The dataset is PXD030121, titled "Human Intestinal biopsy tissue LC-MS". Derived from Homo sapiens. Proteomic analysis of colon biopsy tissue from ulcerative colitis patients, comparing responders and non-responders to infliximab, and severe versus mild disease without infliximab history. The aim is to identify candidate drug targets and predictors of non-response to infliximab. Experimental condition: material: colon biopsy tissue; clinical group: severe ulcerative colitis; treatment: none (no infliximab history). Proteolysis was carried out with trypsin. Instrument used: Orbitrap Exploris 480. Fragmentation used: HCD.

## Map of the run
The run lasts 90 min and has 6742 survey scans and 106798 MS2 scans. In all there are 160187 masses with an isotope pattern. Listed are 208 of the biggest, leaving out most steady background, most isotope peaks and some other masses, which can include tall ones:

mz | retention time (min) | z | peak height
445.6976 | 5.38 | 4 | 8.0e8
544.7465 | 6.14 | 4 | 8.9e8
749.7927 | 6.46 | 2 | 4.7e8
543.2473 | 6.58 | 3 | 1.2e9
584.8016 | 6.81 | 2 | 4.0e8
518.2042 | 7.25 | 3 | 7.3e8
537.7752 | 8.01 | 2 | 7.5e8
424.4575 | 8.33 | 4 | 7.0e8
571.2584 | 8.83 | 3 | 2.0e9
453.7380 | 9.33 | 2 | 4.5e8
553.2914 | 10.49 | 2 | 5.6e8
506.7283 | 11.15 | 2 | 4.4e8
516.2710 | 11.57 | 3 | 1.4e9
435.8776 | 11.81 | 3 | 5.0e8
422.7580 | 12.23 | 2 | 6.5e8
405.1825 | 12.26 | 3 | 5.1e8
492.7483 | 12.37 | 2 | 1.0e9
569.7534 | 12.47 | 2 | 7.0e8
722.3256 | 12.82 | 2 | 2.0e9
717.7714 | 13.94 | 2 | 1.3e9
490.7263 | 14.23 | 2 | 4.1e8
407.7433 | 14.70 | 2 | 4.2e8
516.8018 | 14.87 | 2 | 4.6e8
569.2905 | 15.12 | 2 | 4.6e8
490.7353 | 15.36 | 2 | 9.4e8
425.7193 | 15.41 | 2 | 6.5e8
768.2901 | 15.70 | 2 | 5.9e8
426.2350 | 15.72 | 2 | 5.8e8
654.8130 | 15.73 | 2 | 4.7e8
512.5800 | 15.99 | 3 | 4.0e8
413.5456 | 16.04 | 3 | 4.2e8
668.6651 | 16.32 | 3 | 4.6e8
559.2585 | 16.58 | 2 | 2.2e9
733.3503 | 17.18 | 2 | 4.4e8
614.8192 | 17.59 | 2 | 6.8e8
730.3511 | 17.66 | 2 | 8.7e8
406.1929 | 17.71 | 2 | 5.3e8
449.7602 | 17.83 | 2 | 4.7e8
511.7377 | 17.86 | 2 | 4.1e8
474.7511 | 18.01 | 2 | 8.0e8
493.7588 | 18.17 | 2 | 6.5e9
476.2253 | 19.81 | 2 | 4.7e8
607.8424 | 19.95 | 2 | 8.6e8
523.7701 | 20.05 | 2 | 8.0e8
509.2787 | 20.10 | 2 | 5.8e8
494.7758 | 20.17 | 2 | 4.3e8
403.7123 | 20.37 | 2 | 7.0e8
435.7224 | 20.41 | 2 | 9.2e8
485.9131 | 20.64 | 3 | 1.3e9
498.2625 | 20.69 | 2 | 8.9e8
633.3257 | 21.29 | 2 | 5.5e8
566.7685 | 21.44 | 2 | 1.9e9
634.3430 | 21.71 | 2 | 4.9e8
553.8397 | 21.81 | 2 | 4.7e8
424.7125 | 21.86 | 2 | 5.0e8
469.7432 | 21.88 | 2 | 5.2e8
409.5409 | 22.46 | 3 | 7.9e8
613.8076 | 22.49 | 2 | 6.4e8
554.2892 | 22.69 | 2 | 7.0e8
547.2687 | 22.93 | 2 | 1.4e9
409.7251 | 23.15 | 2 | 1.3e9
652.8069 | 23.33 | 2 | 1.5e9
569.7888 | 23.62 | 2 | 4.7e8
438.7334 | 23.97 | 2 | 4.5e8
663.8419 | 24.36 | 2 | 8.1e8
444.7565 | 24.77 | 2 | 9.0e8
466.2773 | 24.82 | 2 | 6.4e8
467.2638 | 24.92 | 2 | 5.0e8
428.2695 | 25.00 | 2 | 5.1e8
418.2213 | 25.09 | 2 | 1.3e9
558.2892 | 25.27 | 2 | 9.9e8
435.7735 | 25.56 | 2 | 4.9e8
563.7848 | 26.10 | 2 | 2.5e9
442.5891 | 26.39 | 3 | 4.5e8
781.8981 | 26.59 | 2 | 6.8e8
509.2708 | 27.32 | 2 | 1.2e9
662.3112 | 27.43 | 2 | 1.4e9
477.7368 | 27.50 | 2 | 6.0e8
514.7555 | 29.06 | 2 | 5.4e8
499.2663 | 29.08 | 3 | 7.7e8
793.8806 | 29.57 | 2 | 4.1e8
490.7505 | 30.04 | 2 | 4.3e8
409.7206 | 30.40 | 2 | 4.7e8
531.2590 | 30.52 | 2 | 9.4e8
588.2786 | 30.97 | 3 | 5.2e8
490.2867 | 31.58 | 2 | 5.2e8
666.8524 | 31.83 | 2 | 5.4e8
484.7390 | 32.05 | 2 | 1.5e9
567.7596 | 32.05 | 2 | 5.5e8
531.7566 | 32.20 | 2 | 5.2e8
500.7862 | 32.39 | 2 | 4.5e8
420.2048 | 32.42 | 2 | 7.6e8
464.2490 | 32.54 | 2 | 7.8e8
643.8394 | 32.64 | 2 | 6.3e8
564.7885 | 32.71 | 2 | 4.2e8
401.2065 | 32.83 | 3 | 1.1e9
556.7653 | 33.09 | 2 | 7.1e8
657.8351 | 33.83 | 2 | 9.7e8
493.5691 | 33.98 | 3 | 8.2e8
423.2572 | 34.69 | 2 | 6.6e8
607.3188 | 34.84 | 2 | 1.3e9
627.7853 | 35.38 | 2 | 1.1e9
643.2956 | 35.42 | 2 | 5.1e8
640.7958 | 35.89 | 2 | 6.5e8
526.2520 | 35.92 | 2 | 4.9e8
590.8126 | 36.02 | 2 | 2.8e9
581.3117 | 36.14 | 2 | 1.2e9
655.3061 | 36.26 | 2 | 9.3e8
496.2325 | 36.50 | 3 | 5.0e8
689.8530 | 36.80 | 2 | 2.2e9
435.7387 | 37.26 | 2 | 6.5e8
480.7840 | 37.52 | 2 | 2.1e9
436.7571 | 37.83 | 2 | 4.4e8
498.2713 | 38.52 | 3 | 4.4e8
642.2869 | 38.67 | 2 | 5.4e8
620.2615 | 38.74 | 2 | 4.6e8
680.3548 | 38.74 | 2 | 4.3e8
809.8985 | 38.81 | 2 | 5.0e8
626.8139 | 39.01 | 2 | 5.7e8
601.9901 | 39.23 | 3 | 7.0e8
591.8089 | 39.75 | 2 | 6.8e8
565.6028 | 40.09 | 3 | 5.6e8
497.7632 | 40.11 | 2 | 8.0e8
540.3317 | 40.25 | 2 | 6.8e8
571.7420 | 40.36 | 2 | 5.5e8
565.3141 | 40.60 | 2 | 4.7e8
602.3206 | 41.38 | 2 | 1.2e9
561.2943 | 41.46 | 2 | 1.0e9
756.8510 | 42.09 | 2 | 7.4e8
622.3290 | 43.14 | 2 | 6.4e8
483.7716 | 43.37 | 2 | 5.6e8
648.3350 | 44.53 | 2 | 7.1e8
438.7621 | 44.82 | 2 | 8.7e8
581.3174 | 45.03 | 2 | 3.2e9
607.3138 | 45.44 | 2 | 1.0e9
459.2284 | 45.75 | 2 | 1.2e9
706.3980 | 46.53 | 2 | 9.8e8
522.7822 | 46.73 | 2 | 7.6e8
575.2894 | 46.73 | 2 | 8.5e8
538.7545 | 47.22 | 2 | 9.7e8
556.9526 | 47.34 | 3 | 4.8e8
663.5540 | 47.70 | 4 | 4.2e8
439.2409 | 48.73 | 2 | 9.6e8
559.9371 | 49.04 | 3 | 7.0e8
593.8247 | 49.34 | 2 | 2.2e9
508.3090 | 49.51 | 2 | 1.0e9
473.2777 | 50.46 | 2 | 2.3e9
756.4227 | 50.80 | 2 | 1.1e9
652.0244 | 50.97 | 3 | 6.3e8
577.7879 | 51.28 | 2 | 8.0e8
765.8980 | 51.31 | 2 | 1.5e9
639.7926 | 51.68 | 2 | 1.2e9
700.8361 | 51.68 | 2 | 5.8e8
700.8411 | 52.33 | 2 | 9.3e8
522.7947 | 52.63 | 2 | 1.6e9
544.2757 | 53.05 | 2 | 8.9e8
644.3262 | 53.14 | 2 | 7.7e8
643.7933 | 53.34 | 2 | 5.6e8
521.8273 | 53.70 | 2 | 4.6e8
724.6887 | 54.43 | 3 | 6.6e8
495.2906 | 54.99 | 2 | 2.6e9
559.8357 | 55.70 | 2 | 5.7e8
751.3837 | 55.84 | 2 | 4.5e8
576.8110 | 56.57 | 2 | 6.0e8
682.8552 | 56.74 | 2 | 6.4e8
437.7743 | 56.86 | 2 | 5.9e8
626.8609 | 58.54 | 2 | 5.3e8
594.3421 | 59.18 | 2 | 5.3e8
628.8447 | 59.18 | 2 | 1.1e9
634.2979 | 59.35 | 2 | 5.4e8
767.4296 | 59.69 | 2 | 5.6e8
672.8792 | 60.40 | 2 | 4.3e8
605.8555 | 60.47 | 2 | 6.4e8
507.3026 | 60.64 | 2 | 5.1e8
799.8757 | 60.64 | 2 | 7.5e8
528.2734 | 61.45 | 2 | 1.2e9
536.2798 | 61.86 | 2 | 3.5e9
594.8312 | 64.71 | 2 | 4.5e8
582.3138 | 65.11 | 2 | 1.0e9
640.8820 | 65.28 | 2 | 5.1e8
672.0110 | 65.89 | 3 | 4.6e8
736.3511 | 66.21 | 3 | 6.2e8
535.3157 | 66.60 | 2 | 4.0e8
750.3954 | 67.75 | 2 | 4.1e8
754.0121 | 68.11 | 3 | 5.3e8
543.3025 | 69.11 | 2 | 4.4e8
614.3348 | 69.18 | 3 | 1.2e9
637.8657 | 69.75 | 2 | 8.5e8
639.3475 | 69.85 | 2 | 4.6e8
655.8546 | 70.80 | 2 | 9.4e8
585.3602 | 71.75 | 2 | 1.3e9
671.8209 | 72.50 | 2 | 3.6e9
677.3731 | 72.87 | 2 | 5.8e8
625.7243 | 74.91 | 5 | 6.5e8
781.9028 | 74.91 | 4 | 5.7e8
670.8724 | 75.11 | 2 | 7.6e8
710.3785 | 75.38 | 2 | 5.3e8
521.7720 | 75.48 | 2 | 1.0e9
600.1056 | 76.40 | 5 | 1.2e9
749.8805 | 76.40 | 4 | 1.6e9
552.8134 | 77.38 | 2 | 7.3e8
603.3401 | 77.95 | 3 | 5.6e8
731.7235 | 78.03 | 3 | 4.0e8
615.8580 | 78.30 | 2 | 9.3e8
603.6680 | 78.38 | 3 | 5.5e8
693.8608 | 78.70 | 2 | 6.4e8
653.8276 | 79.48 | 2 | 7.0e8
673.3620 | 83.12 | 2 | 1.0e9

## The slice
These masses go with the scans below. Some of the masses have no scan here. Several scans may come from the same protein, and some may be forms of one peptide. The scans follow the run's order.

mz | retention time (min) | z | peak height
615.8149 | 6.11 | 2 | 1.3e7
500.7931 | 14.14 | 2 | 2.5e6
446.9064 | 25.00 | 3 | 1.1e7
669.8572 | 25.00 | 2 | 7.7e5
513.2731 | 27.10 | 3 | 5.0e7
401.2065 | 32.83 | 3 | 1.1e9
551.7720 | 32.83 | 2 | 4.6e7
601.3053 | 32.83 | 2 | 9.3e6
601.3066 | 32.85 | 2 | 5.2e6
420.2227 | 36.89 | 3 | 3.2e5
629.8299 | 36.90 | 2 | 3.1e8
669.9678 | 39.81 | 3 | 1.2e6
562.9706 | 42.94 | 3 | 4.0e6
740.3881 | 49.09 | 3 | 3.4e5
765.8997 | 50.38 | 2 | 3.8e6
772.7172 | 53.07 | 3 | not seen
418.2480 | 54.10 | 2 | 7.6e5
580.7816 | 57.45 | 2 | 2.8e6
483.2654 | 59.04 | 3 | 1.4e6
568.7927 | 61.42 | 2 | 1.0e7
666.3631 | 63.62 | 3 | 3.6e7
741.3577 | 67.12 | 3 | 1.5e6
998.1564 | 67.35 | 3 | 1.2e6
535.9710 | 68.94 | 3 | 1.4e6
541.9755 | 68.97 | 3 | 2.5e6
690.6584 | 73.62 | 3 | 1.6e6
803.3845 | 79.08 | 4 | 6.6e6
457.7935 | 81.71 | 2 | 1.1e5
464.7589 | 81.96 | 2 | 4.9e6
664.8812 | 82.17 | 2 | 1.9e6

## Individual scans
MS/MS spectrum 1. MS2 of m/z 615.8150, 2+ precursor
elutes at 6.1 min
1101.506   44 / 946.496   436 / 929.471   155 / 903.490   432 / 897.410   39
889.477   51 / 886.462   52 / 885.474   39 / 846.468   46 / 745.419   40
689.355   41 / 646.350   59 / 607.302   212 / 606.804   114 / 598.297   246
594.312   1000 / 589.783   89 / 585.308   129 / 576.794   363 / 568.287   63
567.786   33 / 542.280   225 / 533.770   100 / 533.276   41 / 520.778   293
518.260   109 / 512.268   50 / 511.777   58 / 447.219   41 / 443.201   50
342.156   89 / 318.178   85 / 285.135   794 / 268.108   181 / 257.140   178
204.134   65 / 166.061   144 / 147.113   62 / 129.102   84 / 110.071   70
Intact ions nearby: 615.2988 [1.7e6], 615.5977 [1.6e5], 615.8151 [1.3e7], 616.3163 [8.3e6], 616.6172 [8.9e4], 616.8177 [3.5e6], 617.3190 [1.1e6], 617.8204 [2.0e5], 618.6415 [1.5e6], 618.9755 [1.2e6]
Peptide candidates:
- FHGTVK[Carbamyl]AENGK (about even, 45%)
From: Glyceraldehyde-3-phosphate dehydrogenase (GAPDH, P04406), if the peptide is right
Fragment matches:
| m/z | ion |
|---|---|
| 110.07 | imm. H |
| 129.10 | y1-H2O |
| 147.11 | y1 |
| 204.13 | y2 |
| 257.14 | a2 |
| 285.14 | b2 |
| 318.18 | y3 |
| 342.16 | b3 |
| 443.20 | b4 |
| 447.22 | y4 |
| 518.26 | y5 |
| 533.28 | y10-H2O(2+) |
| 533.77 | y10-NH3(2+) |
| 542.28 | b5 |
| 606.80 | p-H2O(2+) |
| 607.30 | p-NH3(2+) |
| 689.36 | y6 |
| 889.48 | y8 |
| 929.47 | y9-NH3 |
| 946.50 | y9 |

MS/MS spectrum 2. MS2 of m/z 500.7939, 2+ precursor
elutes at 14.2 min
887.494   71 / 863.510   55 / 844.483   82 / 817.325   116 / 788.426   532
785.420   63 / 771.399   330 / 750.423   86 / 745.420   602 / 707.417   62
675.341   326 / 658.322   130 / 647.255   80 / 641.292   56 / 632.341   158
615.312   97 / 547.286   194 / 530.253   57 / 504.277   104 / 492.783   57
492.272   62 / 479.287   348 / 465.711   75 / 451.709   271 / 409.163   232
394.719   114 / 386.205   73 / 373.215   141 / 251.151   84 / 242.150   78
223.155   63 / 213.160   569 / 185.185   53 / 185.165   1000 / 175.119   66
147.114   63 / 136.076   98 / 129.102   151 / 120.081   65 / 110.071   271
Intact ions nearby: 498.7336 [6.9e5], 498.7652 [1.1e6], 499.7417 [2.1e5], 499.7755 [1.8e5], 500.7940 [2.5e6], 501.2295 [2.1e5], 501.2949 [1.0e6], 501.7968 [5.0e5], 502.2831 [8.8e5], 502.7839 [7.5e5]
Peptide candidates:
- LVIQDK[Carbamyl]NK (highly likely, 85%)
From: Large ribosomal subunit protein uL18 (RPL5, P46777)
Fragment matches:
| m/z | ion |
|---|---|
| 129.10 | y1-H2O |
| 147.11 | y1 |
| 185.17 | a2 |
| 213.16 | b2 |
| 242.15 | internal-IQ |
| 386.21 | y6-NH3(2+) |
| 394.72 | y6(2+) |
| 530.25 | y4-NH3 |
| 547.29 | y4 |
| 658.32 | y5-NH3 |
| 675.34 | y5 |
| 771.40 | y6-NH3 |
| 788.43 | y6 |
| 887.49 | y7 |

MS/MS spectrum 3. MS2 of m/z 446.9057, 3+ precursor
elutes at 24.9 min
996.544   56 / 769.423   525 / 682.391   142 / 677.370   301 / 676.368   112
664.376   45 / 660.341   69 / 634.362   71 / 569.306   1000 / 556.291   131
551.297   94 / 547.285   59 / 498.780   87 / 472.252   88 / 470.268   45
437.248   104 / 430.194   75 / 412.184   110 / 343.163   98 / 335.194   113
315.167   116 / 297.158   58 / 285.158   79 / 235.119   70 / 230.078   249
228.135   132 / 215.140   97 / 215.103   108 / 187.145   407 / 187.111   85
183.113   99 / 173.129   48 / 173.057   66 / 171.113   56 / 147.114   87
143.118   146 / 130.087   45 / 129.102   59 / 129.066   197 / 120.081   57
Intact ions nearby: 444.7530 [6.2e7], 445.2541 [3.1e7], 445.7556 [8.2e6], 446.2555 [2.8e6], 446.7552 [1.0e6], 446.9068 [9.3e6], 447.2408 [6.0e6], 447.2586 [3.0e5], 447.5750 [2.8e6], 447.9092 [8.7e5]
Peptide candidates:
- GAVDGGLSIPHSTK (almost certain, 99%)
From: Large ribosomal subunit protein uL18 (RPL5, P46777)
Fragment matches:
| m/z | ion |
|---|---|
| 129.07 | b2 |
| 129.10 | y1-H2O |
| 130.09 | y1-NH3 |
| 143.12 | internal-AV-CO |
| 147.11 | y1 |
| 171.11 | internal-AV |
| 173.06 | internal-DG |
| 215.10 | internal-VD |
| 228.14 | b3 |
| 230.08 | internal-DGG |
| 235.12 | internal-PH |
| 285.16 | y5(2+) |
| 315.17 | a4 |
| 335.19 | y3 |
| 343.16 | b4 |
| 470.27 | y9(2+) |
| 472.25 | y4 |
| 498.78 | y10(2+) |
| 547.29 | y11-H2O(2+) |
| 551.30 | y5-H2O |
| 556.29 | y11(2+) |
| 569.31 | y5 |
| 664.38 | y6-H2O |
| 682.39 | y6 |
| 769.42 | y7 |
| 996.54 | y10 |

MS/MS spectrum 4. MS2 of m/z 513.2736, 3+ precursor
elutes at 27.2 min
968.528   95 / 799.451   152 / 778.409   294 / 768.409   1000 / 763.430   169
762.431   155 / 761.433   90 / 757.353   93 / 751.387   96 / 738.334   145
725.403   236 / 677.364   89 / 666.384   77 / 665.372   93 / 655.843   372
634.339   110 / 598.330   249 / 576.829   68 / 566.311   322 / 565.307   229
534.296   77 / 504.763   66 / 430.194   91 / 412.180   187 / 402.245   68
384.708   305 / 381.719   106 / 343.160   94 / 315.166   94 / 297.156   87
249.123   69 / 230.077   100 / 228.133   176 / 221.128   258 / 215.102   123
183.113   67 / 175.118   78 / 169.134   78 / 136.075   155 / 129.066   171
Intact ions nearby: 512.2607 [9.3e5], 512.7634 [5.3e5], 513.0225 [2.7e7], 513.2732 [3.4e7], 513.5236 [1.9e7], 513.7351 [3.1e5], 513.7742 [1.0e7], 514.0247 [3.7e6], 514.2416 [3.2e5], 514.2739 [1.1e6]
Compared with scan 3, the neutral mass is about 199.10 Da heavier. Shared peaks include that scan's b2, b3 and b4. Moved by the same mass, divided by the ion's charge: that scan's y3 to 534.30 (y4 here), y5 to 768.41 (y6 here), y5(2+) to 384.71 (y6(2+) here), y7 to 968.53 (y8 here), y10(2+) to 598.33 (y11(2+) here).
Peptide candidates:
- GAVDGGLSIPHSTK[Carbamyl]R (more likely than not, 80%)
From: Large ribosomal subunit protein uL18 (RPL5, P46777), if the peptide is right
Fragment matches:
| m/z | ion |
|---|---|
| 129.07 | b2 |
| 175.12 | y1 |
| 215.10 | internal-VD |
| 228.13 | b3 |
| 230.08 | internal-DGG |
| 315.17 | a4 |
| 343.16 | b4 |
| 384.71 | y6(2+) |
| 534.30 | y4 |
| 598.33 | y11(2+) |
| 655.84 | y12(2+) |
| 751.39 | y6-NH3 |
| 768.41 | y6 |
| 968.53 | y8 |

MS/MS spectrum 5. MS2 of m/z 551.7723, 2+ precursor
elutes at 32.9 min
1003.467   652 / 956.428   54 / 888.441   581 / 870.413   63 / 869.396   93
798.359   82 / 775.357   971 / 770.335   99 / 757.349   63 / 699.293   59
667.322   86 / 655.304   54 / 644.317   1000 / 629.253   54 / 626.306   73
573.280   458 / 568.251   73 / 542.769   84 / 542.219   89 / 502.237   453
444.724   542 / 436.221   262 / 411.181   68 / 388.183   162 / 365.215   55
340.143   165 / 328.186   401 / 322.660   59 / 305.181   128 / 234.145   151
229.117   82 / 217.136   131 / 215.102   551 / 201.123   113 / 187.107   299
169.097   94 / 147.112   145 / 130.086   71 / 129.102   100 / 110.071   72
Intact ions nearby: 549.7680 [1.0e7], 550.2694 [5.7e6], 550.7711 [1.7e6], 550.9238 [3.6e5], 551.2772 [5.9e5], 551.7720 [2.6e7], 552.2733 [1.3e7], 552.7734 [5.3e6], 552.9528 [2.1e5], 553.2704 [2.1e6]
Peptide candidates:
- VDLMAHMASK (almost certain, 99%)
From: Glyceraldehyde-3-phosphate dehydrogenase (GAPDH, P04406)
Fragment matches:
| m/z | ion |
|---|---|
| 110.07 | imm. H |
| 129.10 | y1-H2O |
| 130.09 | y1-NH3 |
| 147.11 | y1 |
| 187.11 | a2 |
| 201.12 | internal-DL-CO |
| 215.10 | b2 |
| 229.12 | internal-DL |
| 234.15 | y2 |
| 305.18 | y3 |
| 322.66 | y6(2+) |
| 328.19 | b3 |
| 340.14 | internal-MAH |
| 388.18 | y7(2+) |
| 411.18 | internal-AHMA |
| 436.22 | y4 |
| 444.72 | y8(2+) |
| 502.24 | y9(2+) |
| 542.77 | p-H2O(2+) |
| 573.28 | y5 |
| 626.31 | y6-H2O |
| 644.32 | y6 |
| 667.32 | b6 |
| 757.35 | y7-H2O |
| 775.36 | y7 |
| 798.36 | b7 |
| 869.40 | b8 |
| 888.44 | y8 |
| 956.43 | b9 |
| 1003.47 | y9 |

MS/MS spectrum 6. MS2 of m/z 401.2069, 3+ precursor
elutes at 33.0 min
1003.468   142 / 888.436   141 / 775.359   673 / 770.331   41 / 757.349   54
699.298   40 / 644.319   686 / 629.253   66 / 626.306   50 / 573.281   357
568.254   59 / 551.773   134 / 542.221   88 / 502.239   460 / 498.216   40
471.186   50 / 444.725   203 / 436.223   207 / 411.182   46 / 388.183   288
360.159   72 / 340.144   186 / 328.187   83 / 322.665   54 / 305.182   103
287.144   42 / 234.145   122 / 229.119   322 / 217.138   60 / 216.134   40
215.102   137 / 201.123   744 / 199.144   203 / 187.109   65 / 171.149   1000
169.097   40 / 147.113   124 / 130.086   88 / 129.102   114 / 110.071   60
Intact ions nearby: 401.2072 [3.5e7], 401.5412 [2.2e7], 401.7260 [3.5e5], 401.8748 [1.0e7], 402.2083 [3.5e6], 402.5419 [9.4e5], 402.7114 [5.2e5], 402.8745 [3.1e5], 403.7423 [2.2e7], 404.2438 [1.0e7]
Relative to scan 5, this peptide measures about 99.07 Da heavier. The two peak together, so the shorter may have broken off the longer in the ion source. Shared peaks include scan 5's y6, y6(2+), y7, y7(2+), y8, y8(2+), y9 and y9(2+).
Peptide candidates:
- VVDLMAHMASK (almost certain, 99%)
From: Glyceraldehyde-3-phosphate dehydrogenase (GAPDH, P04406)
Fragment matches:
| m/z | ion |
|---|---|
| 110.07 | imm. H |
| 129.10 | y1-H2O |
| 130.09 | y1-NH3 |
| 147.11 | y1 |
| 171.15 | a2 |
| 187.11 | internal-VD-CO |
| 199.14 | b2 |
| 201.12 | internal-DL-CO |
| 215.10 | internal-VD |
| 216.13 | y2-H2O |
| 229.12 | internal-DL |
| 234.15 | y2 |
| 287.14 | y5(2+) |
| 305.18 | y3 |
| 322.67 | y6(2+) |
| 328.19 | internal-VDL |
| 340.14 | internal-MAH |
| 360.16 | internal-DLM |
| 388.18 | y7(2+) |
| 411.18 | internal-AHMA |
| 436.22 | y4 |
| 444.73 | y8(2+) |
| 471.19 | internal-MAHM |
| 502.24 | y9(2+) |
| 551.77 | y10(2+) |
| 573.28 | y5 |
| 626.31 | y6-H2O |
| 644.32 | y6 |
| 757.35 | y7-H2O |
| 775.36 | y7 |
| 888.44 | y8 |
| 1003.47 | y9 |

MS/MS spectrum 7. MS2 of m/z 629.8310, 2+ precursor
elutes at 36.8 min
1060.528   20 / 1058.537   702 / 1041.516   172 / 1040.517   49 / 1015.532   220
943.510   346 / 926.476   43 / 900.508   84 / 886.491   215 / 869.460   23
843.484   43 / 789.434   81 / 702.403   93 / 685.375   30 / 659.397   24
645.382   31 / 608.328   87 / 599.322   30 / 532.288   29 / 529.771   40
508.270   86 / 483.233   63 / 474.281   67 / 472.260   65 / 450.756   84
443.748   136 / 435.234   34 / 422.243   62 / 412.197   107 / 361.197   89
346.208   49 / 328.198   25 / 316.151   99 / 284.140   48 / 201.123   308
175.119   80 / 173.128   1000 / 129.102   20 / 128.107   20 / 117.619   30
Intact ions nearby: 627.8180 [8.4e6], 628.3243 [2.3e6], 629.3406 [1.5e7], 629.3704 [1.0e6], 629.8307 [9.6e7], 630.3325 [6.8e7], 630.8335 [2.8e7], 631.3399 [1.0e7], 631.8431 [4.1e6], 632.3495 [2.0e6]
Peptide candidates:
- TVDGPSGK[Carbamyl]LWR (highly likely, 90%)
From: Glyceraldehyde-3-phosphate dehydrogenase (GAPDH, P04406)
Fragment matches:
| m/z | ion |
|---|---|
| 173.13 | a2 |
| 175.12 | y1 |
| 201.12 | b2 |
| 316.15 | b3 |
| 361.20 | y2 |
| 435.23 | y7-NH3(2+) |
| 443.75 | y7(2+) |
| 472.26 | y8(2+) |
| 474.28 | y3 |
| 529.77 | y9(2+) |
| 645.38 | y4 |
| 685.38 | y5-NH3 |
| 702.40 | y5 |
| 789.43 | y6 |
| 869.46 | y7-NH3 |
| 886.49 | y7 |
| 926.48 | y8-NH3 |
| 943.51 | y8 |
| 1040.52 | y9-H2O |
| 1041.52 | y9-NH3 |
| 1058.54 | y9 |

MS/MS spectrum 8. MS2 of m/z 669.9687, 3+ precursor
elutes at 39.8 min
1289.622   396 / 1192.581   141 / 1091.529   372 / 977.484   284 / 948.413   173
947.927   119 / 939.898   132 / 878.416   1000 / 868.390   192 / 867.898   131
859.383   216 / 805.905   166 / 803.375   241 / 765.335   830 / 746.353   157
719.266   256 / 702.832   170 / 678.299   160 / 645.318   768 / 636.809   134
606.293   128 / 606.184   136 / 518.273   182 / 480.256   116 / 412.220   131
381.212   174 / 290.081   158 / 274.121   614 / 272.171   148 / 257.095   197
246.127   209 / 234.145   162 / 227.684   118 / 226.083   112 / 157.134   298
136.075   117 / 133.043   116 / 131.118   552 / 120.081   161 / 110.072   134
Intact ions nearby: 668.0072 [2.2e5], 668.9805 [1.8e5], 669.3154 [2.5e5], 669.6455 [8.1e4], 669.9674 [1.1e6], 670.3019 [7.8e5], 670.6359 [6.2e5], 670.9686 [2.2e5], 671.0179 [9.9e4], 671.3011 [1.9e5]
Peptide candidates:
- LC[Carbamidomethyl]ENSDPTNVLSC[Carbamidomethyl]HFSK (almost certain, 99%)
From: Ubiquitin carboxyl-terminal hydrolase 4 (USP4, Q13107)
Fragment matches:
| m/z | ion |
|---|---|
| 110.07 | imm. H |
| 120.08 | imm. F |
| 133.04 | imm. C(cam) |
| 234.15 | y2 |
| 246.13 | a2 |
| 274.12 | b2 |
| 290.08 | internal-C[Carbamidomethyl]E |
| 381.21 | y3 |
| 412.22 | internal-PTNV |
| 518.27 | y4 |
| 636.81 | y11-NH3(2+) |
| 645.32 | y11(2+) |
| 678.30 | y5 |
| 702.83 | y12(2+) |
| 719.27 | b6 |
| 746.35 | y13(2+) |
| 765.34 | y6 |
| 803.38 | y14(2+) |
| 859.38 | y15-NH3(2+) |
| 867.90 | y15(2+) |
| 878.42 | y7 |
| 977.48 | y8 |
| 1091.53 | y9 |
| 1192.58 | y10 |
| 1289.62 | y11 |

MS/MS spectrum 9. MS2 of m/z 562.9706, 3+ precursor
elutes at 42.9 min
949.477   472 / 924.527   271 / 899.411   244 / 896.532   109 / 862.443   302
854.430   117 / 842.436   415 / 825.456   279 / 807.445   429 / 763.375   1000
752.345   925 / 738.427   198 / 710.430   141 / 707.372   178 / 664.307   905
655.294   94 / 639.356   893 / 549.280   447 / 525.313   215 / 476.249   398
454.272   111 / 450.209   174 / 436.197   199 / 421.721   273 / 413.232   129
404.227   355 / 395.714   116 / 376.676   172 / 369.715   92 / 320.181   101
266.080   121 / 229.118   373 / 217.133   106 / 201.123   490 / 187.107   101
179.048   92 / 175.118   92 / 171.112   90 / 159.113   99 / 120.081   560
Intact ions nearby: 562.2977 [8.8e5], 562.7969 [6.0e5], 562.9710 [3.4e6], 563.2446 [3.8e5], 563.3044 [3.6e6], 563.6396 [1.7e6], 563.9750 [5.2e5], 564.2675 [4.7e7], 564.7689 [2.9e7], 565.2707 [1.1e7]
Peptide candidates:
- RVPTANVSVVDLTC[Carbamidomethyl]R (almost certain, 99%)
From: Glyceraldehyde-3-phosphate dehydrogenase (GAPDH, P04406)
Fragment matches:
| m/z | ion |
|---|---|
| 120.08 | b2-NH3(2+) |
| 159.11 | internal-VS-CO |
| 175.12 | y1 |
| 187.11 | internal-VS |
| 201.12 | internal-DL-CO |
| 229.12 | internal-DL |
| 320.18 | b6(2+) |
| 369.72 | b7(2+) |
| 404.23 | b8-H2O(2+) |
| 413.23 | b8(2+) |
| 436.20 | y3 |
| 454.27 | b4 |
| 525.31 | b5 |
| 549.28 | y4 |
| 639.36 | b6 |
| 664.31 | y5 |
| 710.43 | a7 |
| 738.43 | b7 |
| 763.38 | y6 |
| 807.45 | b8-H2O |
| 825.46 | b8 |
| 862.44 | y7 |
| 896.53 | a9 |
| 924.53 | b9 |
| 949.48 | y8 |

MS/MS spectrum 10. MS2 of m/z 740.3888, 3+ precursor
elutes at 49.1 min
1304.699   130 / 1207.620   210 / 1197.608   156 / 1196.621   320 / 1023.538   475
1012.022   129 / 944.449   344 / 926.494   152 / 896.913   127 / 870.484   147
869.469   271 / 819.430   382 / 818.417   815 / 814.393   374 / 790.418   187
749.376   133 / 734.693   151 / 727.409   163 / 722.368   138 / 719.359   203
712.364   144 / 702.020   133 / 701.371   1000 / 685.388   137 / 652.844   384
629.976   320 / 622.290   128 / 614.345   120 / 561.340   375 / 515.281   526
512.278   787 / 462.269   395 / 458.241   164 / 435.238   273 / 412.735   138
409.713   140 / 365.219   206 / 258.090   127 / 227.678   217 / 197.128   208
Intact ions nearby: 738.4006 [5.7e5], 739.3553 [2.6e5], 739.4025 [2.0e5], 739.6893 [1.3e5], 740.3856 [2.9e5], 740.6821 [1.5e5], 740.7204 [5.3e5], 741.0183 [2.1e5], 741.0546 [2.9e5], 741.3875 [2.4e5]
Peptide candidates:
- VPPAPVPC[Carbamidomethyl]PPPSPGPSAVPSSPK (almost certain, 98%)
From: BAG family molecular chaperone regulator 3 (BAG3, O95817)
Fragment matches:
| m/z | ion |
|---|---|
| 197.13 | b2 |
| 258.09 | internal-PC[Carbamidomethyl] |
| 365.22 | b4 |
| 435.24 | y9(2+) |
| 462.27 | b5 |
| 512.28 | y11(2+) |
| 515.28 | y5 |
| 561.34 | b6 |
| 614.35 | y6 |
| 652.84 | y14(2+) |
| 685.39 | y7 |
| 701.37 | y15(2+) |
| 818.42 | b8 |
| 869.47 | y9 |
| 926.49 | y10 |
| 1012.02 | y21(2+) |
| 1023.54 | y11 |
| 1196.62 | b12 |
| 1207.62 | y13 |
| 1304.70 | y14 |

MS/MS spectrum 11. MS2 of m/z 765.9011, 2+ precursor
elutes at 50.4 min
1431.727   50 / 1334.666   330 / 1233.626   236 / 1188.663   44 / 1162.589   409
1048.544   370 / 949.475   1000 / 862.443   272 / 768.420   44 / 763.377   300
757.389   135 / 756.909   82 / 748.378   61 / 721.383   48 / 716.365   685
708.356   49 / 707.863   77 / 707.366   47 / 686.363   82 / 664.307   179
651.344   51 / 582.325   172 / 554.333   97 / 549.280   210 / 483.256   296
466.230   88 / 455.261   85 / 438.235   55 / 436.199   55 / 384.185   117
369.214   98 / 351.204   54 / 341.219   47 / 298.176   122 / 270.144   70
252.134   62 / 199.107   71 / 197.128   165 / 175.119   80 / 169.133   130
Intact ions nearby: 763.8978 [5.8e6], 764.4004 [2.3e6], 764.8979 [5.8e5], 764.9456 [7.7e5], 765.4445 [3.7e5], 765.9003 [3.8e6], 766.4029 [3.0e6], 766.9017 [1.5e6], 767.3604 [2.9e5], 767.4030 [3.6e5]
Against scan 9, this peptide measures about 156.10 Da lighter. Recurring here: that scan's y1, y3, y4, y5, y6, y7 and y8. Shifted by that mass: scan 9's b4 to 298.18 (b3 here), b5 to 369.21 (b4 here), b6 to 483.26 (b5 here), b7 to 582.33 (b6 here), b9 to 768.42 (b8 here).
Peptide candidates:
- VPTANVSVVDLTC[Carbamidomethyl]R (almost certain, 99%)
From: Glyceraldehyde-3-phosphate dehydrogenase (GAPDH, P04406)
Fragment matches:
| m/z | ion |
|---|---|
| 169.13 | a2 |
| 175.12 | y1 |
| 197.13 | b2 |
| 199.11 | internal-PT |
| 252.13 | internal-PTA-H2O |
| 270.14 | internal-PTA |
| 298.18 | b3 |
| 341.22 | a4 |
| 351.20 | b4-H2O |
| 369.21 | b4 |
| 384.19 | internal-PTAN |
| 436.20 | y3 |
| 455.26 | a5 |
| 466.23 | b5-NH3 |
| 483.26 | b5 |
| 549.28 | y4 |
| 582.33 | b6 |
| 651.34 | b7-H2O |
| 664.31 | y5 |
| 707.37 | y13-H2O(2+) |
| 707.86 | y13-H2O(2+) isotope |
| 716.37 | y13(2+) |
| 757.39 | p-NH3(2+) |
| 763.38 | y6 |
| 768.42 | b8 |
| 862.44 | y7 |
| 949.48 | y8 |
| 1048.54 | y9 |
| 1162.59 | y10 |
| 1233.63 | y11 |
| 1334.67 | y12 |
| 1431.73 | y13 |

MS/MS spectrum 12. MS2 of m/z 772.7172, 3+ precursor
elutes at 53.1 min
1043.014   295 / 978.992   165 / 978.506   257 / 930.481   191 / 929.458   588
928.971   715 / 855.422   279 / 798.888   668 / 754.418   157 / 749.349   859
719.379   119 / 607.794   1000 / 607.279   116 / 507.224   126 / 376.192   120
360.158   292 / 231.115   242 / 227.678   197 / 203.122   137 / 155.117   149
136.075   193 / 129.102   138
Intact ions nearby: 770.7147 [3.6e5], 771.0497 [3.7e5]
Peptide candidates:
- VMEVFLVPADPHC[Carbamidomethyl]RPTQYR picked at isotope +1 (highly likely, 90%)
From: Ubiquitin carboxyl-terminal hydrolase 4 (USP4, Q13107)
Fragment matches:
| m/z | ion |
|---|---|
| 136.08 | imm. Y |
| 203.12 | a2 |
| 231.12 | b2 |
| 360.16 | b3 |
| 507.22 | internal-MEVF |
| 607.79 | y9(2+) |
| 719.38 | b6 |
| 749.35 | y12(2+) |
| 798.89 | y13(2+) |
| 855.42 | y14(2+) |
| 928.97 | y15(2+) |
| 978.51 | y16(2+) |
| 1043.01 | y17(2+) |

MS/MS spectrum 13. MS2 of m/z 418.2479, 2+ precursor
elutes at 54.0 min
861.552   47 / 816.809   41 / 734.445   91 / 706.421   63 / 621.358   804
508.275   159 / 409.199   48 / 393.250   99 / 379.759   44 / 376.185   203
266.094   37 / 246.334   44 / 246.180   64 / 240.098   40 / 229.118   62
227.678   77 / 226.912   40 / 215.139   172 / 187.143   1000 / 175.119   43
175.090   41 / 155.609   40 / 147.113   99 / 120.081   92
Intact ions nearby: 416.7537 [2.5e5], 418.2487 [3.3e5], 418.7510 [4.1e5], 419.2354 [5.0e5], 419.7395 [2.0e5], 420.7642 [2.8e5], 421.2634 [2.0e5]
Peptide candidates:
- TLIDFVK (almost certain, 99%)
From: Secretogranin-3 (SCG3, Q8WXD2)
Fragment matches:
| m/z | ion |
|---|---|
| 120.08 | imm. F |
| 147.11 | y1 |
| 187.14 | a2 |
| 215.14 | b2 |
| 229.12 | internal-ID |
| 246.18 | y2 |
| 376.19 | internal-IDF |
| 393.25 | y3 |
| 508.28 | y4 |
| 621.36 | y5 |
| 734.45 | y6 |

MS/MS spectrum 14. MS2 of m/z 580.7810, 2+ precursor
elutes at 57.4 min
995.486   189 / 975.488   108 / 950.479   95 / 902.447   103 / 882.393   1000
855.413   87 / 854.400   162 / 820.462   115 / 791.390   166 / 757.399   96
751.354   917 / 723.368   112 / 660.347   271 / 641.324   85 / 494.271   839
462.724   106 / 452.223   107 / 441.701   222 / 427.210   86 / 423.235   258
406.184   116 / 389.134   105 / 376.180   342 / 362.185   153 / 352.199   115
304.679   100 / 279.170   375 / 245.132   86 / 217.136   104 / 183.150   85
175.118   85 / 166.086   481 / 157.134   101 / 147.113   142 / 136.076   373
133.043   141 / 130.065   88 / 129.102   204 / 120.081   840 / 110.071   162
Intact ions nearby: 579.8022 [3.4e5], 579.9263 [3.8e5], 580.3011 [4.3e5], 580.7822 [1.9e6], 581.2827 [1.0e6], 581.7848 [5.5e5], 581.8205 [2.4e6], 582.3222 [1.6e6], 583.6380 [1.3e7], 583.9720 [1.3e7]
Peptide candidates:
- LTHAAPC[Carbamidomethyl]MLF (almost certain, 99%)
From: Glutaredoxin-3 (GLRX3, O76003)
Fragment matches:
| m/z | ion |
|---|---|
| 110.07 | imm. H |
| 120.08 | imm. F |
| 133.04 | imm. C(cam) |
| 166.09 | y1 |
| 217.14 | internal-ML-CO |
| 245.13 | internal-ML |
| 279.17 | y2 |
| 352.20 | b3 |
| 376.18 | b7(2+) |
| 423.24 | b4 |
| 441.70 | b8(2+) |
| 494.27 | b5 |
| 751.35 | b7 |
| 854.40 | a8 |
| 882.39 | b8 |
| 995.49 | b9 |

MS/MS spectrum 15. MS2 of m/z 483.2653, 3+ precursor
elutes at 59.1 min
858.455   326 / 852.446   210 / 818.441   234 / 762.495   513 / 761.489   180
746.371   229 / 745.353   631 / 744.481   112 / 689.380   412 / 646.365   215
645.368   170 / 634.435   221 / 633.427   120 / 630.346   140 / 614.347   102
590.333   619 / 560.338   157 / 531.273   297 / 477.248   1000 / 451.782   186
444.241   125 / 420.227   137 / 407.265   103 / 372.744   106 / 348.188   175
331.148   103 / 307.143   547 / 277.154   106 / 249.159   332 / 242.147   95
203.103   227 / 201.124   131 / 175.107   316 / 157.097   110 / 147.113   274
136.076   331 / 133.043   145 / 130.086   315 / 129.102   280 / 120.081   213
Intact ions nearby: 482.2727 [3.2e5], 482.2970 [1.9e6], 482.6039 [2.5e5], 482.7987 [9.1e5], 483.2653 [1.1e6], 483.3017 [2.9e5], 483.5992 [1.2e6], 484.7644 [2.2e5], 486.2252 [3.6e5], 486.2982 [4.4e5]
Peptide candidates:
- SKDSLVDIIGIC[Carbamidomethyl]K (almost certain, 99%)
From: Replication protein A 70 kDa DNA-binding subunit (RPA1, P27694)
Fragment matches:
| m/z | ion |
|---|---|
| 129.10 | y1-H2O |
| 130.09 | y1-NH3 |
| 133.04 | imm. C(cam) |
| 147.11 | y1 |
| 307.14 | y2 |
| 420.23 | y3 |
| 477.25 | y4 |
| 531.27 | b5 |
| 590.33 | y5 |
| 630.35 | b6 |
| 818.44 | y7 |
| 858.46 | b8 |

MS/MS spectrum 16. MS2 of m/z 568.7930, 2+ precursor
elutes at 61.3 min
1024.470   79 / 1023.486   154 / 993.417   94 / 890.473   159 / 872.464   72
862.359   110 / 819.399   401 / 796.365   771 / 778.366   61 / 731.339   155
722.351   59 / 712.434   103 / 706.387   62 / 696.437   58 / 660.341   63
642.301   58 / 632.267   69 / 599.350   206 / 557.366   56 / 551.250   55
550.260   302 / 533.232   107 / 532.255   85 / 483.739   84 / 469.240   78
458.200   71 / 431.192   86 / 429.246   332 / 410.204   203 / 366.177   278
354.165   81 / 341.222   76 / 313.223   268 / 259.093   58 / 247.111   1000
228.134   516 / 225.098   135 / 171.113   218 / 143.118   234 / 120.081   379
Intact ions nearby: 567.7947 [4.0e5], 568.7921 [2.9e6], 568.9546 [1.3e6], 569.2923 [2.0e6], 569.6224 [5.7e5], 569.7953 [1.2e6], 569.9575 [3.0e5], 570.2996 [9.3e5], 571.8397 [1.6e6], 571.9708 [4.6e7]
Peptide candidates:
- GIGLPGPNPSPM (almost certain, 99%)
From: Decreased expression in renal and prostate cancer protein (DERPC, P0CG12)
Fragment matches:
| m/z | ion |
|---|---|
| 143.12 | a2 |
| 171.11 | b2 |
| 228.13 | b3 |
| 247.11 | y2 |
| 313.22 | a4 |
| 341.22 | b4 |
| 366.18 | internal-PGPN |
| 431.19 | y4 |
| 550.26 | internal-PGPNPS |
| 706.39 | b8 |
| 796.37 | y8 |
| 872.46 | b10-H2O |
| 890.47 | b10 |

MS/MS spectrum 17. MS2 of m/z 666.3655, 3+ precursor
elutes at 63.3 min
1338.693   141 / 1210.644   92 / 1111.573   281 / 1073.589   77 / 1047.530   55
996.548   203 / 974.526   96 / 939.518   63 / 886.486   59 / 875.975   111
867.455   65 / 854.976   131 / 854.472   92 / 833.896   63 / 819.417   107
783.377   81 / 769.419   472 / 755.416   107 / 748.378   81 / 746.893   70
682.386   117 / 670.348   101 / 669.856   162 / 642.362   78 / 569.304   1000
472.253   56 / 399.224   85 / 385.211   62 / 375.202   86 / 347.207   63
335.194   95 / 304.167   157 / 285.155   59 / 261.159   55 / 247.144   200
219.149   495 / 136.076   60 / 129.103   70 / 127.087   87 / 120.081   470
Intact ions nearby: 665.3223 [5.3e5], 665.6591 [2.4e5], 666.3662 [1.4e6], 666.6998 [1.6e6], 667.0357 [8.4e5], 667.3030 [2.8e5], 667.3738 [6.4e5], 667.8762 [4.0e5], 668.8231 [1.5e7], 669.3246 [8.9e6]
Compared with scan 3, this peptide measures about 658.38 Da heavier. Recurring here: scan 3's y3, y4, y5, y5(2+), y6, y7 and y10.
Peptide candidates:
- VFGALK[Carbamyl]GAVDGGLSIPHSTK (highly likely, 90%)
From: Large ribosomal subunit protein uL18 (RPL5, P46777)
Fragment matches:
| m/z | ion |
|---|---|
| 120.08 | imm. F |
| 129.10 | y1-H2O |
| 219.15 | a2 |
| 247.14 | b2 |
| 285.16 | y5(2+) |
| 304.17 | b3 |
| 335.19 | y3 |
| 347.21 | a4 |
| 375.20 | b4 |
| 385.21 | y7(2+) |
| 472.25 | y4 |
| 569.30 | y5 |
| 642.36 | b6-NH3 |
| 669.86 | y14(2+) |
| 682.39 | y6 |
| 746.89 | y15-NH3(2+) |
| 769.42 | y7 |
| 867.46 | y18-NH3(2+) |
| 875.98 | y18(2+) |
| 939.52 | y9 |
| 996.55 | y10 |
| 1111.57 | y11 |
| 1210.64 | y12 |
| 1338.69 | y14 |

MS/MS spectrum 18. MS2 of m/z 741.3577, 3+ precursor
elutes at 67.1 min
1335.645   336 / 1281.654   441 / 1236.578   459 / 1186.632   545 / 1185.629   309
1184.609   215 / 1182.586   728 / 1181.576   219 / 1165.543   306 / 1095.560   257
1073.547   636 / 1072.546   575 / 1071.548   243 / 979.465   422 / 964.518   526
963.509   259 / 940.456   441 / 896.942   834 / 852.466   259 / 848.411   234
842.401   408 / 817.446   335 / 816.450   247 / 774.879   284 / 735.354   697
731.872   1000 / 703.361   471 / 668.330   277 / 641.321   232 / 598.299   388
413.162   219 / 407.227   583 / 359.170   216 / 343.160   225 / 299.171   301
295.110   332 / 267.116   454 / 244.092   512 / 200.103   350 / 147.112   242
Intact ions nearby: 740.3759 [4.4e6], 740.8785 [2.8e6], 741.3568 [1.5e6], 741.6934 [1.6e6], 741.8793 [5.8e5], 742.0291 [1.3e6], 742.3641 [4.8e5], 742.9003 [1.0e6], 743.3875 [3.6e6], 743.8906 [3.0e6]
Peptide candidates:
- QDVSPFNVVAWHGNYTPYK (almost certain, 99%)
From: Homogentisate 1,2-dioxygenase (HGD, Q93099)
Fragment matches:
| m/z | ion |
|---|---|
| 147.11 | y1 |
| 244.09 | b2 |
| 343.16 | b3 |
| 359.17 | internal-PFN |
| 407.23 | y3 |
| 413.16 | b4-NH3 |
| 668.33 | y11(2+) |
| 735.35 | p-H2O(3+) |
| 774.88 | y13(2+) |
| 842.40 | y7 |
| 848.41 | y14(2+) |
| 896.94 | y15(2+) |
| 940.46 | y16(2+) |
| 979.47 | y8 |
| 1165.54 | y9 |
| 1236.58 | y10 |
| 1335.65 | y11 |

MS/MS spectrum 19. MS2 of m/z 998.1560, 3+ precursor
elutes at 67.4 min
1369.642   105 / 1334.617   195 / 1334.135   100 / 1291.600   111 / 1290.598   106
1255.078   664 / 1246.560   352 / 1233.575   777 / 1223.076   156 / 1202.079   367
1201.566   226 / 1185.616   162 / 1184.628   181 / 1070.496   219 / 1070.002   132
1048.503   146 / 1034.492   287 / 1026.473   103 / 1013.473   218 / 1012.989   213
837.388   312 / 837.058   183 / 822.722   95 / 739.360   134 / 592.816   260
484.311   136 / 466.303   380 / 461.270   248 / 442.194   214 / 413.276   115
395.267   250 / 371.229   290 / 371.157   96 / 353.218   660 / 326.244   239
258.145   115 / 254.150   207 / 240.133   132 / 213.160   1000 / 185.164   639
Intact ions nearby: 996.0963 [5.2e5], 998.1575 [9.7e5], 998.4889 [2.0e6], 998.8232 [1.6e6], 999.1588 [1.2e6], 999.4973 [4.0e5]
Peptide candidates:
- VIISAPSADAPMFVM[Oxidation]GVNHEK[Carbamyl]YDNSLK (less likely, 20%)
- VIISAPSADAPM[Oxidation]FVMGVNHEK[Carbamyl]YDNSLK (less likely, 10%)
The site of the modification is ambiguous.
From: Glyceraldehyde-3-phosphate dehydrogenase (GAPDH, P04406), if the peptide is right
Fragment matches for the leading candidate:
| m/z | ion |
|---|---|
| 185.16 | a2 |
| 213.16 | b2 |
| 326.24 | b3 |
| 371.16 | internal-PSAD |
| 395.27 | b4-H2O |
| 413.28 | b4 |
| 442.19 | internal-PSADA |
| 461.27 | y4 |
| 466.30 | b5-H2O |
| 484.31 | b5 |
| 739.36 | y6 |
| 1034.49 | y17(2+) |
| 1070.00 | y18(2+) |
| 1070.50 | y18(2+) isotope |
| 1223.08 | y22-CH4SO(2+) |
| 1246.56 | y22-NH3(2+) |
| 1255.08 | y22(2+) |
| 1290.60 | y10 |
| 1291.60 | y10 isotope |

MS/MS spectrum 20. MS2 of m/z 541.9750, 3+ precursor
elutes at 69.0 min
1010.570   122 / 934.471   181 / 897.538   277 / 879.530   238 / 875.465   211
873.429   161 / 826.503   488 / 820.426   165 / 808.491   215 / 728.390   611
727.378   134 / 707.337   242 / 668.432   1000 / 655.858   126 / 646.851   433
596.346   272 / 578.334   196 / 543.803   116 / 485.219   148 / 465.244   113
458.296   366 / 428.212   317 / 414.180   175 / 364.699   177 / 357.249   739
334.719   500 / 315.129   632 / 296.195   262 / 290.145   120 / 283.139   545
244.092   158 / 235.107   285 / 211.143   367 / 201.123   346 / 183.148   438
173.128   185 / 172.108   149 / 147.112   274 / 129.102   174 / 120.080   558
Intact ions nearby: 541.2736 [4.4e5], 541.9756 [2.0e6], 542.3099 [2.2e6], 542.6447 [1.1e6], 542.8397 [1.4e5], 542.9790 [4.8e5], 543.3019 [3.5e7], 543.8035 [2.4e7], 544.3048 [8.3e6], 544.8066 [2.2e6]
Peptide candidates:
- ISLPGQMAGTPITPLK (almost certain, 99%)
From: Golgi reassembly-stacking protein 2 (GORASP2, Q9H8Y8)
Fragment matches:
| m/z | ion |
|---|---|
| 129.10 | y1-H2O |
| 147.11 | y1 |
| 173.13 | a2 |
| 183.15 | internal-LP-CO |
| 201.12 | b2 |
| 211.14 | internal-LP |
| 283.14 | internal-PGQ |
| 296.20 | b3-H2O |
| 334.72 | y6(2+) |
| 357.25 | y3 |
| 414.18 | internal-PGQM |
| 458.30 | y4 |
| 485.22 | internal-PGQMA |
| 578.33 | b6-H2O |
| 646.85 | y13-H2O(2+) |
| 655.86 | y13(2+) |
| 668.43 | y6 |
| 727.38 | b7 |
| 808.49 | y8-H2O |
| 826.50 | y8 |
| 879.53 | y9-H2O |
| 897.54 | y9 |
| 1010.57 | y10-H2O |

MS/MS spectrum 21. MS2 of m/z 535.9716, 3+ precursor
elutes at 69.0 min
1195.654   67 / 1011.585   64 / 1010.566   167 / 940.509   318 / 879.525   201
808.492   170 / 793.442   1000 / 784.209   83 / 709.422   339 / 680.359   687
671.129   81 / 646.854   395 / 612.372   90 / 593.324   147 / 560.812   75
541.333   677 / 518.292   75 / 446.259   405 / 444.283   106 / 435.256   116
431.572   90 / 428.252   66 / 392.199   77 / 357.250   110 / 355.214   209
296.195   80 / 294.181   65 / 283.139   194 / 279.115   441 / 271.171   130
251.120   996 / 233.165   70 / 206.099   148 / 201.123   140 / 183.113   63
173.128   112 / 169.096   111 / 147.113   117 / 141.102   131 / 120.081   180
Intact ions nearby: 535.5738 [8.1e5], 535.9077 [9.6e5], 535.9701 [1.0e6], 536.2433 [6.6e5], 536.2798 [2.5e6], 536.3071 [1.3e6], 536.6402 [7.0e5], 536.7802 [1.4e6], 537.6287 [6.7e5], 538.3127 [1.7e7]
Peptide candidates:
- ISLPGQMAGT[Dehydrated]PITPLK (about even, 45%)
- ISLPGQMAGTPIT[Dehydrated]PLK (about even, 45%)
The site of the modification is ambiguous.
From: Golgi reassembly-stacking protein 2 (GORASP2, Q9H8Y8)
Fragment matches for the leading candidate:
| m/z | ion |
|---|---|
| 147.11 | y1 |
| 173.13 | a2 |
| 183.11 | b2-H2O |
| 201.12 | b2 |
| 296.20 | b3-H2O |
| 357.25 | y3 |
| 431.57 | y13(3+) |
| 560.81 | y11-H2O(2+) |
| 646.85 | y13(2+) |
| 808.49 | y8 |
| 879.53 | y9 |
| 1010.57 | y10 |
| 1195.65 | y12 |

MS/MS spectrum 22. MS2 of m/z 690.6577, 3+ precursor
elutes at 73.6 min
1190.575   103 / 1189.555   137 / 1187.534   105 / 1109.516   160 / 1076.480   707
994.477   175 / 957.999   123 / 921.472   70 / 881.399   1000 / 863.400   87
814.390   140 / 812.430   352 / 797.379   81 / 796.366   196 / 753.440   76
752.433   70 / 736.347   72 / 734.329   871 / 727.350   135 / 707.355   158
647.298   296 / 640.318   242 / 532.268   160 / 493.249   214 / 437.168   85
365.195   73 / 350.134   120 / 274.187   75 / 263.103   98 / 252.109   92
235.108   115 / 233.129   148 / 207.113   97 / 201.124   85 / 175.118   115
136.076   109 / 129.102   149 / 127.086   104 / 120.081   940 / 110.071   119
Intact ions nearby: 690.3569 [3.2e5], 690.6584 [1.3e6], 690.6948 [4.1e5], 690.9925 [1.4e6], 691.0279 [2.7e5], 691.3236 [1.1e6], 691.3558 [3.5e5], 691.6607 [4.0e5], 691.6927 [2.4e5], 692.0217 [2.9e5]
Peptide candidates:
- HNIQFSSFDIFSDEEVR (almost certain, 99%)
From: Glutaredoxin-3 (GLRX3, O76003)
Fragment matches:
| m/z | ion |
|---|---|
| 110.07 | imm. H |
| 120.08 | imm. F |
| 175.12 | y1 |
| 207.11 | internal-FS-CO |
| 235.11 | internal-FS |
| 252.11 | b2 |
| 263.10 | internal-FD |
| 274.19 | y2 |
| 350.13 | internal-SFD |
| 365.20 | b3 |
| 437.17 | internal-SSFD |
| 493.25 | b4 |
| 532.27 | y4 |
| 640.32 | b5 |
| 647.30 | y5 |
| 727.35 | b6 |
| 734.33 | y6 |
| 796.37 | b7-H2O |
| 814.39 | b7 |
| 863.40 | y7-H2O |
| 881.40 | y7 |
| 994.48 | y8 |
| 1076.48 | b9 |
| 1109.52 | y9 |
| 1189.56 | b10 |

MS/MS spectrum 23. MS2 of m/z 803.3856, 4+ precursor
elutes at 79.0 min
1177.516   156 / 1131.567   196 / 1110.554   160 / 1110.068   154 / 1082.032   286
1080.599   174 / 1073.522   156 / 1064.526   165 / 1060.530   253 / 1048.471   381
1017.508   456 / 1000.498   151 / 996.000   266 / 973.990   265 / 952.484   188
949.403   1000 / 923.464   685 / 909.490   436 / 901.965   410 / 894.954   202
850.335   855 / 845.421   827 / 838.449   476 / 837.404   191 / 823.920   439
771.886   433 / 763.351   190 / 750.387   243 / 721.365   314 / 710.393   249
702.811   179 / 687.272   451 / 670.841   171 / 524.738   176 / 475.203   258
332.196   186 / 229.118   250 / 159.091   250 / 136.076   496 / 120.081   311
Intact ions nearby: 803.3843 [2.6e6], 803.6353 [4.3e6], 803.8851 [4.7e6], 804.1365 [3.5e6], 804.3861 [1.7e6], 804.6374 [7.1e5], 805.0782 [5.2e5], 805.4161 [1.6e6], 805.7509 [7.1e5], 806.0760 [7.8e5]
Peptide candidates:
- WGDAGAEYVVESTGVFTTMEK[Carbamyl]AGAHLQGGAK (highly likely, 90%)
From: Glyceraldehyde-3-phosphate dehydrogenase (GAPDH, P04406)
Fragment matches:
| m/z | ion |
|---|---|
| 120.08 | imm. F |
| 136.08 | imm. Y |
| 159.09 | imm. W |
| 229.12 | internal-VE |
| 332.20 | y4 |
| 670.84 | y13(2+) |
| 687.27 | b7 |
| 710.39 | y7 |
| 721.37 | y14(2+) |
| 771.89 | y15(2+) |
| 838.45 | y9 |
| 845.42 | y16(2+) |
| 850.34 | b8 |
| 894.95 | y17(2+) |
| 909.49 | y10 |
| 923.46 | y18(2+) |
| 949.40 | b9 |
| 973.99 | y19(2+) |
| 1017.51 | y20(2+) |
| 1048.47 | b10 |
| 1073.52 | y21-NH3(2+) |
| 1080.60 | y11 |
| 1082.03 | y21(2+) |
| 1131.57 | y22(2+) |
| 1177.52 | b11 |

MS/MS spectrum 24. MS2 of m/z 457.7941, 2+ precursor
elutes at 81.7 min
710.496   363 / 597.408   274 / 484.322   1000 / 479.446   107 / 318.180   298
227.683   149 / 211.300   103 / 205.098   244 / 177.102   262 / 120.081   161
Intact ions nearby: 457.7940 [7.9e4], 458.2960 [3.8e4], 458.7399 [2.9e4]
Peptide candidates: none found

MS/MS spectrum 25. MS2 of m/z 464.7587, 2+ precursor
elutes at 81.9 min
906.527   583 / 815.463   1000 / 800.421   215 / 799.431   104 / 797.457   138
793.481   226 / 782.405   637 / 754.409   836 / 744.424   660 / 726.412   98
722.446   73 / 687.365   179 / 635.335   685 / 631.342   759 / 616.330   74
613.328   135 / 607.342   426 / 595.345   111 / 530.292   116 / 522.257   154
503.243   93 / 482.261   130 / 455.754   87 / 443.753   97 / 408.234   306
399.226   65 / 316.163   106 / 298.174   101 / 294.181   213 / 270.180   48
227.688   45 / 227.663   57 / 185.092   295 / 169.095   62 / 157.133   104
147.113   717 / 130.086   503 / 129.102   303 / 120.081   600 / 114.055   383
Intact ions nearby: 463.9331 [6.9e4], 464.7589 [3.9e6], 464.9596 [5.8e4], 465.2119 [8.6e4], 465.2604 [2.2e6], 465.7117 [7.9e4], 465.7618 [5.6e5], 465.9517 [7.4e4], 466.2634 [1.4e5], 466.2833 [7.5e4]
Peptide candidates:
- [Acetyl]-AAIQDGLAK (highly likely, 90%)
From: Secretogranin-3 (SCG3, Q8WXD2)
Fragment matches:
| m/z | ion |
|---|---|
| 114.06 | b1 |
| 129.10 | y1-H2O |
| 130.09 | y1-NH3 |
| 147.11 | y1 |
| 185.09 | b2 |
| 270.18 | a3 |
| 298.17 | b3 |
| 399.23 | y8-H2O(2+) |
| 408.23 | y8(2+) |
| 455.75 | p-H2O(2+) |
| 613.33 | y6-H2O |
| 631.34 | y6 |
| 726.41 | y7-H2O |
| 744.42 | y7 |
| 754.41 | a8 |
| 782.41 | b8 |
| 797.46 | y8-H2O |
| 815.46 | y8 |

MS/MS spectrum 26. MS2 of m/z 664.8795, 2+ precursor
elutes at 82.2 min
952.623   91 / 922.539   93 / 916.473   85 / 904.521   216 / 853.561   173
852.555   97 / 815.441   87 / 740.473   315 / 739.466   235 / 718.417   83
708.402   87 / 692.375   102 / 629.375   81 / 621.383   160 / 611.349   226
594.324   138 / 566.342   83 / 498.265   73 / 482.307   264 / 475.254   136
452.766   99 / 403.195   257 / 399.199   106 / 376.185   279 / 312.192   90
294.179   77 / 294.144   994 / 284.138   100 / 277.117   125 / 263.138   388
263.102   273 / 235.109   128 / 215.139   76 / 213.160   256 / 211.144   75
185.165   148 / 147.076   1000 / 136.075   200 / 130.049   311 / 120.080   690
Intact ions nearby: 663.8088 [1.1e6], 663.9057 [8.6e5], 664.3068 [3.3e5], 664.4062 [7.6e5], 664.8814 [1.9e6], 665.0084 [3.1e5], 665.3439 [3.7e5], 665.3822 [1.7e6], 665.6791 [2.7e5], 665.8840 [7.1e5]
Peptide candidates:
- LVINGNPITIFQ (almost certain, 99%)
From: Glyceraldehyde-3-phosphate dehydrogenase (GAPDH, P04406)
Fragment matches:
| m/z | ion |
|---|---|
| 120.08 | imm. F |
| 130.05 | y1-NH3 |
| 147.08 | y1 |
| 185.17 | a2 |
| 211.14 | internal-PI |
| 213.16 | b2 |
| 215.14 | internal-IT |
| 277.12 | y2-NH3 |
| 294.14 | y2 |
| 294.18 | internal-PIT-H2O |
| 312.19 | internal-PIT |
| 399.20 | internal-INGN |
| 594.32 | b6-NH3 |
| 611.35 | b6 |
| 708.40 | b7 |
| 718.42 | y6 |
| 904.52 | b9-H2O |
| 922.54 | b9 |

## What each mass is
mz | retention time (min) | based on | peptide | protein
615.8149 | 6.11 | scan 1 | FHGTVK[Carbamyl]AENGK (only a guess) | GAPDH, if the peptide is right
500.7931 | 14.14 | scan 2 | LVIQDK[Carbamyl]NK | RPL5
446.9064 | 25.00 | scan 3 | GAVDGGLSIPHSTK | RPL5
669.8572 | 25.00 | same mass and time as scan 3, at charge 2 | GAVDGGLSIPHSTK | RPL5
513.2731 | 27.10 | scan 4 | GAVDGGLSIPHSTK[Carbamyl]R (uncertain) | RPL5, if the peptide is right
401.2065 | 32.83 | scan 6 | VVDLMAHMASK | GAPDH
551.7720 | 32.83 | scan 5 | VDLMAHMASK | GAPDH
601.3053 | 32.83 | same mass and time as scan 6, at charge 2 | VVDLMAHMASK | GAPDH
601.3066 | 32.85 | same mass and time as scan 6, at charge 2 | VVDLMAHMASK | GAPDH
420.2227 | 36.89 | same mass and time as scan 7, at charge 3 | TVDGPSGK[Carbamyl]LWR | GAPDH
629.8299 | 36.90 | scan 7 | TVDGPSGK[Carbamyl]LWR | GAPDH
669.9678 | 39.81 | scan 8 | LC[Carbamidomethyl]ENSDPTNVLSC[Carbamidomethyl]HFSK | USP4
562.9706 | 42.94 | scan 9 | RVPTANVSVVDLTC[Carbamidomethyl]R | GAPDH
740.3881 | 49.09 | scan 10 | VPPAPVPC[Carbamidomethyl]PPPSPGPSAVPSSPK | BAG3
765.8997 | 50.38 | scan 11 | VPTANVSVVDLTC[Carbamidomethyl]R | GAPDH
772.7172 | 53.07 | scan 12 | VMEVFLVPADPHC[Carbamidomethyl]RPTQYR picked at isotope +1 | USP4
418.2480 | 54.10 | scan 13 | TLIDFVK | SCG3
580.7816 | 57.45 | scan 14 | LTHAAPC[Carbamidomethyl]MLF | GLRX3
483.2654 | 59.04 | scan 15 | SKDSLVDIIGIC[Carbamidomethyl]K | RPA1
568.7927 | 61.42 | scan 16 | GIGLPGPNPSPM | DERPC
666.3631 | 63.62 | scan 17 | VFGALK[Carbamyl]GAVDGGLSIPHSTK | RPL5
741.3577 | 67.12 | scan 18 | QDVSPFNVVAWHGNYTPYK | HGD
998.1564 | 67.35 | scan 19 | VIISAPSADAPMFVM[Oxidation]GVNHEK[Carbamyl]YDNSLK (only a guess) | GAPDH, if the peptide is right
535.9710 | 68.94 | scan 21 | ISLPGQMAGT[Dehydrated]PITPLK (site uncertain) | GORASP2
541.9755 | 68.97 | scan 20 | ISLPGQMAGTPITPLK | GORASP2
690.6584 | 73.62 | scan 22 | HNIQFSSFDIFSDEEVR | GLRX3
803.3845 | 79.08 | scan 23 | WGDAGAEYVVESTGVFTTMEK[Carbamyl]AGAHLQGGAK | GAPDH
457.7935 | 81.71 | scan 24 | not assigned | -
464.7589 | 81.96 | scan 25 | [Acetyl]-AAIQDGLAK | SCG3
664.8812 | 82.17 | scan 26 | LVINGNPITIFQ | GAPDH

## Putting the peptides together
- Scans 2, 3 and 17: 3 peptides of Large ribosomal subunit protein uL18 (RPL5, P46777). These scans cover residues 36-43 and 159-178 of its 297 residues. Scan 4 may belong here too.
- Scans 5, 6, 7, 9, 11, 23 and 26: 7 peptides of Glyceraldehyde-3-phosphate dehydrogenase (GAPDH, P04406). These scans cover residues 67-78, 87-117, 187-197, 234-248 and 324-334 of its 335 residues. Scans 1 and 19 may belong here too.
- Scans 8 and 12: 2 peptides of Ubiquitin carboxyl-terminal hydrolase 4 (USP4, Q13107). These scans cover residues 142-158 and 488-506 of its 963 residues.
- Scans 13 and 25: 2 peptides of Secretogranin-3 (SCG3, Q8WXD2). These scans cover residues 234-242 and 305-311 of its 468 residues.
- Scans 14 and 22: 2 peptides of Glutaredoxin-3 (GLRX3, O76003). These scans cover residues 140-149 and 172-188 of its 335 residues.